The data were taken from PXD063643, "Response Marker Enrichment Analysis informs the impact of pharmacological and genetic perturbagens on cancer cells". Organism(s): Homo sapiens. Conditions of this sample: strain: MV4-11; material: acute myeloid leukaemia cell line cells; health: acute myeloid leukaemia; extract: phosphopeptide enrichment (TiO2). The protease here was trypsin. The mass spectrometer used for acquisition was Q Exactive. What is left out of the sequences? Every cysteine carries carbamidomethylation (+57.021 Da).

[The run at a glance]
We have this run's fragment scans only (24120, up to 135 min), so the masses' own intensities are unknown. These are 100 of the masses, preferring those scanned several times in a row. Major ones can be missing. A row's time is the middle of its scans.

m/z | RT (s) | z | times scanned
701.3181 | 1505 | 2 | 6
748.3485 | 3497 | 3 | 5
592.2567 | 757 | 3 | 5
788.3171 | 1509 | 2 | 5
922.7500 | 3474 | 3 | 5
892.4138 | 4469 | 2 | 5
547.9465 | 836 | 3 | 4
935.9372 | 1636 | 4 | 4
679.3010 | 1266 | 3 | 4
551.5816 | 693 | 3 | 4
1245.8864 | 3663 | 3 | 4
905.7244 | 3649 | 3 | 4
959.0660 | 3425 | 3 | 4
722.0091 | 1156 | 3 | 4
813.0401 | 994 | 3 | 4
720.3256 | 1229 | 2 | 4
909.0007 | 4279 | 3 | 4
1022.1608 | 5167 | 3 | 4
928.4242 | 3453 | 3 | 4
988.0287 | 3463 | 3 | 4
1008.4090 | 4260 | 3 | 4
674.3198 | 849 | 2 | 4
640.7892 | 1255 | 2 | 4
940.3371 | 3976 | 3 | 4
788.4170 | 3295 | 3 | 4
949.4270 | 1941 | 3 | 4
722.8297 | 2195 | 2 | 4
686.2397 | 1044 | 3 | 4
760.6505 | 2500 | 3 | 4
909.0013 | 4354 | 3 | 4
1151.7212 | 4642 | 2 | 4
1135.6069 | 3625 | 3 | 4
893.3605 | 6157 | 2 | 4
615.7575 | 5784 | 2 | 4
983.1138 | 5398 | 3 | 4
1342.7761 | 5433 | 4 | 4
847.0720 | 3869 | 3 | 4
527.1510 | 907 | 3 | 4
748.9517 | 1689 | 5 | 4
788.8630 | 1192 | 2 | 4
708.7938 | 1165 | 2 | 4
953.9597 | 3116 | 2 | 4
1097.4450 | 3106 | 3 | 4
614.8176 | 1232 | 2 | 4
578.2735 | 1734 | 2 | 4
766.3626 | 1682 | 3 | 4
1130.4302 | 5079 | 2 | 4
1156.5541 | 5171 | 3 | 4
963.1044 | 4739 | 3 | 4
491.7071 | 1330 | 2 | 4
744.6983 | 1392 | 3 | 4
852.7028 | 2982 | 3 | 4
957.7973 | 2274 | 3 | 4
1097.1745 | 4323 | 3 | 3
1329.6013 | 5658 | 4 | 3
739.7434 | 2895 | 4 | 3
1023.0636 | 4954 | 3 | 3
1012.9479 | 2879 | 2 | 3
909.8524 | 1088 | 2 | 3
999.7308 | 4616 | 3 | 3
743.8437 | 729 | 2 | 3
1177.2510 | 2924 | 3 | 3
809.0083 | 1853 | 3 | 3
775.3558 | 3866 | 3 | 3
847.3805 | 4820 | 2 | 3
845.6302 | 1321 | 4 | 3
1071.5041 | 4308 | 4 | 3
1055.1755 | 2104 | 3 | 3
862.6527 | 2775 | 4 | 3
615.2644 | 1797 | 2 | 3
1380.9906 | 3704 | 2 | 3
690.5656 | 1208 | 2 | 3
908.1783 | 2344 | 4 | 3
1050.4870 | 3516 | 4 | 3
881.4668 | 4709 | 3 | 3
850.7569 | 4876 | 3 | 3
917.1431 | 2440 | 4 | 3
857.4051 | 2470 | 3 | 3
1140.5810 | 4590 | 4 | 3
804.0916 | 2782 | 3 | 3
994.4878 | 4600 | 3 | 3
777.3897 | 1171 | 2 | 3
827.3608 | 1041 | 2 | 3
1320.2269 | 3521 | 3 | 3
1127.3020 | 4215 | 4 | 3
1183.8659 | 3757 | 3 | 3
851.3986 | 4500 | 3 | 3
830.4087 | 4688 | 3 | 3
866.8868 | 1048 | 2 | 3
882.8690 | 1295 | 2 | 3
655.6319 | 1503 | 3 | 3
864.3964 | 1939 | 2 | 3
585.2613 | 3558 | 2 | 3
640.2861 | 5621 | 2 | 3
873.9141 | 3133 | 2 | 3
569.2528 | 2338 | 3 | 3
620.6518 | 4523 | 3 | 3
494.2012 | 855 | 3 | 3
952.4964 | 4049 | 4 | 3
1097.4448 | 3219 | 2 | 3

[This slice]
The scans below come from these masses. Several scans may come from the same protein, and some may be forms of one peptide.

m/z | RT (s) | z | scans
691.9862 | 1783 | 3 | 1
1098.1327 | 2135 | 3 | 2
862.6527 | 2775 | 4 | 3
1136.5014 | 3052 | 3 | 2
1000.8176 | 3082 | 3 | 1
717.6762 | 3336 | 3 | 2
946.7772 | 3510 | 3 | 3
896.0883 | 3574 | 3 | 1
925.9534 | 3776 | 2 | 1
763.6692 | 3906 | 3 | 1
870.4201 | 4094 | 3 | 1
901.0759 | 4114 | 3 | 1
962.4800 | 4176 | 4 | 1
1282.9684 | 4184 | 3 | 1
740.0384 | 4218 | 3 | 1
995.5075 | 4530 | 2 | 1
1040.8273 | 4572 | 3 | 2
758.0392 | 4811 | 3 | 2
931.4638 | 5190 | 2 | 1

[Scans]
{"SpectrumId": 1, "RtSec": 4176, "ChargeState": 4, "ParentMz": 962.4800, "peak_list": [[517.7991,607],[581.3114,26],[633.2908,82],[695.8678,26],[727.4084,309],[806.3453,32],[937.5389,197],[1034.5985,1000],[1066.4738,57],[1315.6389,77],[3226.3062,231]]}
Potential peptides:
1. FTSSQTQS(ph)PTPPKPPSPSFELGLSSFPPLPGAAGNLK (0.15)
2. FTSSQTQSPTPPKPPS(ph)PSFELGLSSFPPLPGAAGNLK (0.15)
3. FTSSQTQSPT(ph)PPKPPSPSFELGLSSFPPLPGAAGNLK (0.10)
4. FTSSQTQSPTPPKPPSPSFELGLS(ph)SFPPLPGAAGNLK (0.05)
The site of the modification is ambiguous.
Matched peaks for the leading candidate:
727.4084: y8
937.5389: y10
1034.5985: y11
517.7991: y11^2+

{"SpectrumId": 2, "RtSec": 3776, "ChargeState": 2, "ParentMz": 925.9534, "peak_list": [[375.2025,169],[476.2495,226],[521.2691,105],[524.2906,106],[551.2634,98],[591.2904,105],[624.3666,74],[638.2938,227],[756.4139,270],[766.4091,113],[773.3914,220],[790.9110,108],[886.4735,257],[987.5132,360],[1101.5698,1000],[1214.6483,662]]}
Potential peptides:
1. GPSPSLLNTIS(ph)LDTMPK (0.95)
Matched peaks:
375.2025: y3
476.2495: y4
591.2904: y5
766.4091: b8
773.3914: y7-H3PO4
886.4735: y8-H3PO4
987.5132: y9-H3PO4
1101.5698: y10-H3PO4
1214.6483: y11-H3PO4
756.4139: y14-H3PO4^2+
521.2691: b6-H2O

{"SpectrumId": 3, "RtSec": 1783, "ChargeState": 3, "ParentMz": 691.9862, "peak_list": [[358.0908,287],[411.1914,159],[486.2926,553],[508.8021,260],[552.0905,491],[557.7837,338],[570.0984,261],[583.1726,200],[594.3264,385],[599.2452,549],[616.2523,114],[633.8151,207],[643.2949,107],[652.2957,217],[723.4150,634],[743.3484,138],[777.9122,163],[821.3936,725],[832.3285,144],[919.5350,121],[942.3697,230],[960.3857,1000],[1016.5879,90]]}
Potential peptides:
1. KDNEESEQPPVPGT(ph)PTLR (0.90)
Matched peaks:
821.3936: y7
411.1914: y7^2+
557.7837: y10^2+
616.2523: b5
832.3285: b7
960.3857: b8
723.4150: y7-H3PO4
919.5350: y9-H3PO4
1016.5879: y10-H3PO4
508.8021: y10-H3PO4^2+
942.3697: b8-H2O

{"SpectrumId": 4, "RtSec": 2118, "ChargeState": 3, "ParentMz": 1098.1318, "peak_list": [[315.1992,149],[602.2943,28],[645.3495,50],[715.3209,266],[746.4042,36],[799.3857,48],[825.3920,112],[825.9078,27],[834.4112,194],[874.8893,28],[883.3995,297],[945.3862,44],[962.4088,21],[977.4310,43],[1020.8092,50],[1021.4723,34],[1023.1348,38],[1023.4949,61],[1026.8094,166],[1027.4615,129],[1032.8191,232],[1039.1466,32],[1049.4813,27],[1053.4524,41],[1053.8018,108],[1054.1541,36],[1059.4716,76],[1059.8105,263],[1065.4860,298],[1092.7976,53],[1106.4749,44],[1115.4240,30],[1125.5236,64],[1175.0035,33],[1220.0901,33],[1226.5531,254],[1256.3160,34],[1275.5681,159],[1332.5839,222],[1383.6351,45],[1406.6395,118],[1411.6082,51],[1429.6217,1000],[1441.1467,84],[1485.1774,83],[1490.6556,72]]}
Potential peptides:
1. KSS(ph)FNVSDVARPEAAGS(ph)PPEEGGCTEGTPAK (0.45)
2. KS(ph)SFNVSDVARPEAAGS(ph)PPEEGGCTEGTPAK (0.35)
The site of the modification is ambiguous.
Matched peaks for the leading candidate:
315.1992: y3
977.4310: y10
1106.4749: y11
1332.5839: y13
1429.6217: y14
715.3209: y14^2+
1275.5681: y25^2+
945.3862: b8
1411.6082: y14-H2O
962.4088: y20-H3PO4^2+
1125.5236: y23-H3PO4^2+
1226.5531: y25-H3PO4^2+
1406.6395: y28-H3PO4^2+
883.3995: b17-H3PO4^2+
1065.4860: precursor-H3PO4^3+

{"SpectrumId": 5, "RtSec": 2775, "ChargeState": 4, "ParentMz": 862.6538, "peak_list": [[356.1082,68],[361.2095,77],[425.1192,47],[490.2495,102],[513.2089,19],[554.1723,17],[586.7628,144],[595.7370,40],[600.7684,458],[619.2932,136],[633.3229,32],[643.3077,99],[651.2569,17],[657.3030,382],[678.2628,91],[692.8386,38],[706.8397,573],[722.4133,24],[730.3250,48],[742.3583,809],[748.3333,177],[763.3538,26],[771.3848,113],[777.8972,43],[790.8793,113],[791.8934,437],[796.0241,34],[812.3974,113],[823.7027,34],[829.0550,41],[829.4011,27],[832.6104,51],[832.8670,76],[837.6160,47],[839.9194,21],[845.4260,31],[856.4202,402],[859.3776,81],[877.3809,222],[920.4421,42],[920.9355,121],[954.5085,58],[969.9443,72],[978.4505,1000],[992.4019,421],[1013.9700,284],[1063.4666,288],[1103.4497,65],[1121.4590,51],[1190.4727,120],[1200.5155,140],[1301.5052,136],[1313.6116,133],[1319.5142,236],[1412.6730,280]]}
Potential peptides: unassigned

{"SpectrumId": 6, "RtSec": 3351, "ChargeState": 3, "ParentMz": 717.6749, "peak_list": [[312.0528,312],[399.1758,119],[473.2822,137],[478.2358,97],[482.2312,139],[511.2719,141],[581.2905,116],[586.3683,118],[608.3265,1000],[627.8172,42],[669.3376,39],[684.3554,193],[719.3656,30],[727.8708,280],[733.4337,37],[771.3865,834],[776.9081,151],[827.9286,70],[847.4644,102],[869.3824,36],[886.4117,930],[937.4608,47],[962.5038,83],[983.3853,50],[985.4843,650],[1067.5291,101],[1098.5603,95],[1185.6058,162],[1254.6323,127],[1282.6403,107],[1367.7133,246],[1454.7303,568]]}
Potential peptides:
1. PTEATVSLS(ph)SLVDYPHQAR (0.90)
2. PTEATVSLSS(ph)LVDYPHQAR (0.05)
The site of the modification is ambiguous.
Matched peaks for the leading candidate:
511.2719: y4
608.3265: y5
771.3865: y6
886.4117: y7
985.4843: y8
1098.5603: y9
1185.6058: y10
869.3824: y7-NH3
1254.6323: y11-H3PO4
627.8172: y11-H3PO4^2+
1367.7133: y12-H3PO4
684.3554: y12-H3PO4^2+
1454.7303: y13-H3PO4
727.8708: y13-H3PO4^2+
827.9286: y15-H3PO4^2+
482.2312: b5-H2O
581.2905: b6-H2O
1282.6403: b13-H3PO4

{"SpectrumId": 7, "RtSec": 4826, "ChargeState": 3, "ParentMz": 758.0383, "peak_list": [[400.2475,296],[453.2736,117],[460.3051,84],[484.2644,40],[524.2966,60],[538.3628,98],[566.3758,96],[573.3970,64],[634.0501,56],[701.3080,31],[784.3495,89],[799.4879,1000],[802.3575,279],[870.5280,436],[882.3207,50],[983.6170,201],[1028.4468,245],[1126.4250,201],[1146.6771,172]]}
Potential peptides:
1. T(ph)WTLCGTPEYLAPEIILSK (0.45)
2. TWTLCGT(ph)PEYLAPEIILSK (0.35)
3. TWT(ph)LCGTPEYLAPEIILSK (0.20)
The site of the modification is ambiguous.
Matched peaks for the leading candidate:
460.3051: y4
573.3970: y5
799.4879: y7
400.2475: y7^2+
870.5280: y8
983.6170: y9
1146.6771: y10
1126.4250: b9
484.2644: b4-H3PO4
701.3080: b6-H3PO4
802.3575: b7-H3PO4
882.3207: b7-H2O
1028.4468: b9-H3PO4

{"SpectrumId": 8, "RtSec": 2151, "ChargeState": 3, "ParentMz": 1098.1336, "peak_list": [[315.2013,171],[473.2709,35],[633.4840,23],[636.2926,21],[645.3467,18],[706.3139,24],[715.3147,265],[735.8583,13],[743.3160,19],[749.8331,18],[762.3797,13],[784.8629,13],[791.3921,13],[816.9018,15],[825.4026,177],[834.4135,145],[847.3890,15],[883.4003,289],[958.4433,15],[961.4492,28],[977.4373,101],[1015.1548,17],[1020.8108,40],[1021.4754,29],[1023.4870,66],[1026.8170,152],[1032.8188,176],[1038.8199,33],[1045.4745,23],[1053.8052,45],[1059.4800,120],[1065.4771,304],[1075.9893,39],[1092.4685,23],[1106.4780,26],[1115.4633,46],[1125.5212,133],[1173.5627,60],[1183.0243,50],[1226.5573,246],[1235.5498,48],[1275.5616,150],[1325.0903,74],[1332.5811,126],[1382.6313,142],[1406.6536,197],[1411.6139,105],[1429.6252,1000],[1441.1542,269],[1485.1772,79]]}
Potential peptides:
1. KS(ph)SFNVSDVARPEAAGS(ph)PPEEGGCTEGTPAK (0.50)
2. KSS(ph)FNVSDVARPEAAGS(ph)PPEEGGCTEGTPAK (0.50)
The site of the modification is ambiguous.
Matched peaks for the leading candidate:
315.2013: y3
473.2709: y5
977.4373: y10
1106.4780: y11
1332.5811: y13
1429.6252: y14
715.3147: y14^2+
1275.5616: y25^2+
1325.0903: y26^2+
743.3160: b6
1115.4633: b10
636.2926: b11^2+
784.8629: b14^2+
1411.6139: y14-H2O
706.3139: y14-H2O^2+
749.8331: y15-H3PO4^2+
1075.9893: y22-H3PO4^2+
1125.5212: y23-H3PO4^2+
1183.0243: y24-H3PO4^2+
1226.5573: y25-H3PO4^2+
1406.6536: y28-H3PO4^2+
645.3467: b6-H3PO4
847.3890: b8-H3PO4
735.8583: b14-H3PO4^2+
883.4003: b17-H3PO4^2+
1065.4771: precursor-H3PO4^3+
1092.4685: precursor-NH3^3+

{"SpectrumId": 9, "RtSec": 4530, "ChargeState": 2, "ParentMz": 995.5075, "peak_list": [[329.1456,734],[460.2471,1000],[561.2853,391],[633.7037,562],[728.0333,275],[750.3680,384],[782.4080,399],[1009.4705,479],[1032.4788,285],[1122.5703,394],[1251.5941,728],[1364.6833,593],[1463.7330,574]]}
Potential peptides:
1. NLDLAVLELMQSSVDNTK (0.90)
Matched peaks:
750.3680: y7
1009.4705: y9
1251.5941: y11
1364.6833: y12
329.1456: VDN internal

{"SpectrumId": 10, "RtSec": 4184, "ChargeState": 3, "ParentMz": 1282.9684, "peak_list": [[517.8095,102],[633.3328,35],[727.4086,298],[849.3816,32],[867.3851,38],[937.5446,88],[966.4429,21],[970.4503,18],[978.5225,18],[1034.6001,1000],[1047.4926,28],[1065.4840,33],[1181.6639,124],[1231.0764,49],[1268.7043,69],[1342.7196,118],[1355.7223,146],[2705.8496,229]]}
Potential peptides:
1. FTSSQTQSPTPPKPPS(ph)PSFELGLSSFPPLPGAAGNLK (0.45)
2. FTSSQTQSPTPPKPPSPS(ph)FELGLSSFPPLPGAAGNLK (0.10)
The site of the modification is ambiguous.
Matched peaks for the leading candidate:
727.4086: y8
937.5446: y10
1034.6001: y11
517.8095: y11^2+
1181.6639: y12
1268.7043: y13
1355.7223: y14
867.3851: b8
1065.4840: b10
1342.7196: y27-H3PO4^2+
849.3816: b8-H2O

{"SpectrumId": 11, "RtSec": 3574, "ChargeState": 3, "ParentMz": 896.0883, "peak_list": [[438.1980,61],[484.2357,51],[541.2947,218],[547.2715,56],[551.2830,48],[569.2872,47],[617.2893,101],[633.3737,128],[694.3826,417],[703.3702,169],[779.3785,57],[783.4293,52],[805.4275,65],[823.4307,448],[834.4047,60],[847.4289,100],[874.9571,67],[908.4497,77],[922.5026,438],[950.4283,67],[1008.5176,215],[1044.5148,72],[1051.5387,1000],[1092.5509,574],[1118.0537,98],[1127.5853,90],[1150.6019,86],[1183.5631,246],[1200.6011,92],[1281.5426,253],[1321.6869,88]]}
Potential peptides:
1. STFS(ph)PAPRPEMPGTVEVESTFLAR (0.80)
Matched peaks:
694.3826: y6
823.4307: y7
922.5026: y8
1051.5387: y9
1150.6019: y10
703.3702: y13^2+
1008.5176: y18^2+
1092.5509: y20^2+
1281.5426: b11
805.4275: y7-H2O
1200.6011: y22-H3PO4^2+
1183.5631: b11-H3PO4

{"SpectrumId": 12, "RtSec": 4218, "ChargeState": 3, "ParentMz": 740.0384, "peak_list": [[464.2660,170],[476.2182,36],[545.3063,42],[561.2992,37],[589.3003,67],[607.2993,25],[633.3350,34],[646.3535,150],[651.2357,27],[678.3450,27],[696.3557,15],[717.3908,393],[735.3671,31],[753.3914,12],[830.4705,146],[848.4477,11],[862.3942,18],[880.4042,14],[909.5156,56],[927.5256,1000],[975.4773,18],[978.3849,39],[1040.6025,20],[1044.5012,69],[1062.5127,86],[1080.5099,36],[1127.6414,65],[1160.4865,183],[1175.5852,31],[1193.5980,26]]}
Potential peptides:
1. EPTPSIAS(ph)DISLPIATQELR (0.55)
2. EPT(ph)PSIASDISLPIATQELR (0.20)
3. EPTPS(ph)IASDISLPIATQELR (0.10)
The site of the modification is ambiguous.
Matched peaks for the leading candidate:
545.3063: y4
646.3535: y5
717.3908: y6
830.4705: y7
927.5256: y8
464.2660: y8^2+
1040.6025: y9
1127.6414: y10
696.3557: b7
978.3849: b9
909.5156: y8-H2O
607.2993: b6-H2O
678.3450: b7-H2O
880.4042: b9-H3PO4
1080.5099: b11-H3PO4
1160.4865: b11-H2O
1193.5980: b12-H3PO4
651.2357: PSIAS(ph)D internal

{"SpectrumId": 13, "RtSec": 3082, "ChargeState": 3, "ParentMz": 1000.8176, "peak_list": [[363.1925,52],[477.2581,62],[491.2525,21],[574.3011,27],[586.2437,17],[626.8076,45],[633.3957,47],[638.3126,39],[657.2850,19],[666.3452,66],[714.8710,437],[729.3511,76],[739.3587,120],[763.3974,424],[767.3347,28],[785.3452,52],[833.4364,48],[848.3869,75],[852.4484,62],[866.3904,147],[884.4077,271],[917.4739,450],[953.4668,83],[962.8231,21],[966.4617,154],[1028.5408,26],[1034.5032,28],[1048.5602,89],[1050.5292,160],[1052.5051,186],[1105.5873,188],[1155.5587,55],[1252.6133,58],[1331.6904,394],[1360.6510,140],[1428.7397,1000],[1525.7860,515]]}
Potential peptides:
1. SLHSAHSLASRRSS(ph)LSSHSHQSQIYR via the M+1 peak (0.10)
2. SLHSAHSLASRRSSLSS(ph)HSHQSQIYR via the M+1 peak (0.10)
3. SLHSAHSLASRRSSLS(ph)SHSHQSQIYR via the M+1 peak (0.10)
4. SLHSAHSLASRRS(ph)SLSSHSHQSQIYR via the M+1 peak (0.10)
The site of the modification is ambiguous.
Matched peaks for the leading candidate:
666.3452: y5
1155.5587: y9
1252.6133: y21^2+
833.4364: b8
574.3011: b11^2+

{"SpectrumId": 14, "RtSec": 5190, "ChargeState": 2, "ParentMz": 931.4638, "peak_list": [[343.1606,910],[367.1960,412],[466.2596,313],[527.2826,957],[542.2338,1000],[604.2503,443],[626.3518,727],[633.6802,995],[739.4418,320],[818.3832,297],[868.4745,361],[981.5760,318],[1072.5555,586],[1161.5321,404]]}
Potential peptides:
1. NLDLAVLELMQSSVDNT (0.90)
Matched peaks:
343.1606: b3
527.2826: b5
626.3518: b6
739.4418: b7
868.4745: b8
981.5760: b9
604.2503: y6-H2O

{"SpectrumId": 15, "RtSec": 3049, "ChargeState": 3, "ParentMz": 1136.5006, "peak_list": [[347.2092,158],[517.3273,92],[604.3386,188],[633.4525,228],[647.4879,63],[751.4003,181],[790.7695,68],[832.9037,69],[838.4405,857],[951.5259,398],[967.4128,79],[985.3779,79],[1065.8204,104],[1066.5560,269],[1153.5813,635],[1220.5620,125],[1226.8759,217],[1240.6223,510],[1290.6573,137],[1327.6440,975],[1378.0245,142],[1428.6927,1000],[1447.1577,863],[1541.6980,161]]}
Potential peptides:
1. S(ph)LTDPSQESHTEAISDAETSSSDISFSGIATR via the M+1 peak (0.20)
2. SLTDPS(ph)QESHTEAISDAETSSSDISFSGIATR via the M+1 peak (0.20)
3. SLTDPSQES(ph)HTEAISDAETSSSDISFSGIATR via the M+1 peak (0.15)
4. SLTDPSQESHTEAIS(ph)DAETSSSDISFSGIATR via the M+1 peak (0.15)
The site of the modification is ambiguous.
Matched peaks for the leading candidate:
347.2092: y3
604.3386: y6
751.4003: y7
838.4405: y8
951.5259: y9
1066.5560: y10
1153.5813: y11
1240.6223: y12
1327.6440: y13
1428.6927: y14
1447.1577: y28-NH3^2+

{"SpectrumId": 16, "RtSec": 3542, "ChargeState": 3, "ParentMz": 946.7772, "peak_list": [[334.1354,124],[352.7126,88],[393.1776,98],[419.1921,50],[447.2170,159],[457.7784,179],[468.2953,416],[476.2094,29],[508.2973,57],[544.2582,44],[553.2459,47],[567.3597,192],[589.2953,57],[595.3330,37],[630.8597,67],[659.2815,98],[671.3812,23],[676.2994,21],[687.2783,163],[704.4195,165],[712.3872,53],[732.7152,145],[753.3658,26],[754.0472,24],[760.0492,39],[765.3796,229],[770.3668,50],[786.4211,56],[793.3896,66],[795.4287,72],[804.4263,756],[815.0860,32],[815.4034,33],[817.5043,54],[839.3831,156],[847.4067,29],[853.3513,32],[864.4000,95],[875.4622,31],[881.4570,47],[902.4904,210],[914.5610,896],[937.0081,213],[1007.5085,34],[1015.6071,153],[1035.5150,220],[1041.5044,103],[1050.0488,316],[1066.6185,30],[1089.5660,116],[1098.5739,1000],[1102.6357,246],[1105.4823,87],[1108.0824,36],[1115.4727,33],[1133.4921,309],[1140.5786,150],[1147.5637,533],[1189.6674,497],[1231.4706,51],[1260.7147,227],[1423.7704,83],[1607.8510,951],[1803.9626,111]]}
Potential peptides:
1. ISYT(ph)PPES(ph)PVPSYASSTPLHVPVPR (0.55)
2. IS(ph)YTPPES(ph)PVPSYASSTPLHVPVPR (0.40)
The site of the modification is ambiguous.
Matched peaks for the leading candidate:
468.2953: y4
567.3597: y5
704.4195: y6
352.7126: y6^2+
817.5043: y7
914.5610: y8
457.7784: y8^2+
1015.6071: y9
508.2973: y9^2+
1102.6357: y10
1189.6674: y11
595.3330: y11^2+
1260.7147: y12
630.8597: y12^2+
1423.7704: y13
712.3872: y13^2+
1607.8510: y15
804.4263: y15^2+
1803.9626: y17
902.4904: y17^2+
1147.5637: y21^2+
1231.4706: b10
795.4287: y15-H2O^2+
937.0081: y18-H3PO4^2+
1041.5044: y19-H2O^2+
1050.0488: y20-H3PO4^2+
1098.5739: y21-H3PO4^2+
447.2170: b4-H3PO4
770.3668: b7-H3PO4
1133.4921: b10-H3PO4
419.1921: PSYA internal
687.2783: PPES(ph)PV internal

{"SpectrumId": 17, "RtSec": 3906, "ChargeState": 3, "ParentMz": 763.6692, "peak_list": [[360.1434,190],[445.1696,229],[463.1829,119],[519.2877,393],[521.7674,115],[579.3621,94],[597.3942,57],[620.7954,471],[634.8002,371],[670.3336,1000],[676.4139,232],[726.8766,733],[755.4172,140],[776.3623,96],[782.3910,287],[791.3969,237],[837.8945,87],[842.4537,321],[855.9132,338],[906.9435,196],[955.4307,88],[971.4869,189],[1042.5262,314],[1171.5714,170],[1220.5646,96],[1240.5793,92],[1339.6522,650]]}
Potential peptides:
1. ESYTEEIVS(ph)EAESHVSGISR (0.99)
Matched peaks:
519.2877: y5
755.4172: y7
842.4537: y8
971.4869: y9
1042.5262: y10
521.7674: y10^2+
1171.5714: y11
955.4307: y17^2+
1240.5793: y12-H3PO4
620.7954: y12-H3PO4^2+
1339.6522: y13-H3PO4
670.3336: y13-H3PO4^2+
726.8766: y14-H3PO4^2+
791.3969: y15-H3PO4^2+
855.9132: y16-H3PO4^2+
463.1829: b4-H2O

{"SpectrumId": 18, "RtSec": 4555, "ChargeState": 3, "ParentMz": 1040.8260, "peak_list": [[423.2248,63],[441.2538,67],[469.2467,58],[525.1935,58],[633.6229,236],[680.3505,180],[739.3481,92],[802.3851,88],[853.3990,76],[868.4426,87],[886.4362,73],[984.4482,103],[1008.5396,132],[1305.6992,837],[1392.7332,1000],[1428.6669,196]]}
Potential peptides:
1. FN(deam)GSTEALDKLDADAVS(ph)PTVSQLSAVFEK (0.30)
2. FNGS(ph)TEALDKLDADAVSPTVSQLSAVFEK via the M+1 peak (0.15)
3. FNGST(ph)EALDKLDADAVSPTVSQLSAVFEK via the M+1 peak (0.05)
4. FNGSTEALDKLDADAVS(ph)PTVSQLSAVFEK via the M+1 peak (0.05)
Matched peaks for the leading candidate:
423.2248: y3
680.3505: y6
1008.5396: y9
1305.6992: y12

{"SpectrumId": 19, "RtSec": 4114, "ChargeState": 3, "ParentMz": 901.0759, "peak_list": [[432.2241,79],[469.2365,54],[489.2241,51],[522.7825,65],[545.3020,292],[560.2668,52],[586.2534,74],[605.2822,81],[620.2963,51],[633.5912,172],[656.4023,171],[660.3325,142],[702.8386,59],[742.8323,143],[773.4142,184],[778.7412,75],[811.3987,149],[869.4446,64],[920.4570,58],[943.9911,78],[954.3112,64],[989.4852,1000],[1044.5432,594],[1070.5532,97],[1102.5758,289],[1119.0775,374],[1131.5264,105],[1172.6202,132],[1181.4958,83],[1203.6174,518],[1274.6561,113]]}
Potential peptides:
1. DGPPS(ph)ALGS(ph)RESLATLSELDLGAER (0.40)
2. DGPPS(ph)ALGSRES(ph)LATLSELDLGAER (0.30)
3. DGPPSALGS(ph)RES(ph)LATLSELDLGAER (0.20)
The site of the modification is ambiguous.
Matched peaks for the leading candidate:
432.2241: y4
545.3020: y5
660.3325: y6
773.4142: y7
989.4852: y9
1102.5758: y10
1203.6174: y11
1274.6561: y12
620.2963: b7-H3PO4

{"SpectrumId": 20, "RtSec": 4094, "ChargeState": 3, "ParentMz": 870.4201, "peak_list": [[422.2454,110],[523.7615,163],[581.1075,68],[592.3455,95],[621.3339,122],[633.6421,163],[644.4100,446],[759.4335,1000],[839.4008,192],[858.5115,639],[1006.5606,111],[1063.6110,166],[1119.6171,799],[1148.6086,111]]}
Potential peptides:
1. AGAPGPGLGLCSSS(ph)PTGGFVDASVLVR (0.35)
2. AGAPGPGLGLCSS(ph)SPTGGFVDASVLVR (0.10)
3. AGAPGPGLGLCS(ph)SSPTGGFVDASVLVR (0.05)
The site of the modification is ambiguous.
Matched peaks for the leading candidate:
644.4100: y6
759.4335: y7
858.5115: y8
1119.6171: y11
621.3339: b8

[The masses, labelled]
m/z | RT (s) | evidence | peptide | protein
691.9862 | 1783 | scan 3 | KDNEESEQPPVPGT(ph)PTLR | ABCC4
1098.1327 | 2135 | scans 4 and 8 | KS(ph)SFNVSDVARPEAAGS(ph)PPEEGGCTEGTPAK (site uncertain) | ARHGAP45
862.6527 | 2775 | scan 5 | no label | -
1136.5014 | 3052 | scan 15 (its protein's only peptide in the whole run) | S(ph)LTDPSQESHTEAISDAETSSSDISFSGIATR via the M+1 peak (only a guess) | DNTTIP2, if the peptide is right (rests on one peptide)
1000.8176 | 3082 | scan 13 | SLHSAHSLASRRSS(ph)LSSHSHQSQIYR via the M+1 peak (only a guess) | SEC16A, if the peptide is right
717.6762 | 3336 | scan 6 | PTEATVSLS(ph)SLVDYPHQAR (site uncertain) | ARHGAP45
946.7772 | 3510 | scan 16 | ISYT(ph)PPES(ph)PVPSYASSTPLHVPVPR (site uncertain) | ETV6
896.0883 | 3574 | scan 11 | STFS(ph)PAPRPEMPGTVEVESTFLAR (uncertain) | PHF3, if the peptide is right
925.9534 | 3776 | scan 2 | GPSPSLLNTIS(ph)LDTMPK | MAST3
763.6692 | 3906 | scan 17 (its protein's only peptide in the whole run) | ESYTEEIVS(ph)EAESHVSGISR | DNTTIP2 (rests on one peptide)
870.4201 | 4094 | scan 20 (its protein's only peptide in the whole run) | AGAPGPGLGLCSSS(ph)PTGGFVDASVLVR (only a guess) | EP400, if the peptide is right (rests on one peptide)
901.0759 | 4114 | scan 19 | DGPPS(ph)ALGS(ph)RESLATLSELDLGAER (site uncertain) | RASAL3
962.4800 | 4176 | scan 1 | FTSSQTQS(ph)PTPPKPPSPSFELGLSSFPPLPGAAGNLK (only a guess) | LARP4B, if the peptide is right
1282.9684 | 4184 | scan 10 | FTSSQTQSPTPPKPPS(ph)PSFELGLSSFPPLPGAAGNLK (only a guess) | LARP4B, if the peptide is right
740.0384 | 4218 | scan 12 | EPTPSIAS(ph)DISLPIATQELR (site uncertain) | ESYT2
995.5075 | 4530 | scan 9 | NLDLAVLELMQSSVDNTK | PRKDC
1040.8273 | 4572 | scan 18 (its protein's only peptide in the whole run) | FN(deam)GSTEALDKLDADAVS(ph)PTVSQLSAVFEK (only a guess) | PPP1R9B, if the peptide is right (rests on one peptide)
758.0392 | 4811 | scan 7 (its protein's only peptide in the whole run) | T(ph)WTLCGTPEYLAPEIILSK (site uncertain) | PRKACA (or a close relative) (rests on one peptide)
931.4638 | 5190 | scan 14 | NLDLAVLELMQSSVDNT | PRKDC

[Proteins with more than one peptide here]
- Scans 4, 6 and 8: 2 peptides of Rho GTPase-activating protein 45 (ARHGAP45, Q92619). These scans cover residues 576-606 and 943-961 of its 1136 residues.
- Scans 9 and 14: 2 peptides of DNA-dependent protein kinase catalytic subunit (PRKDC, P78527). These scans cover residues 1574-1591 of its 4128 residues.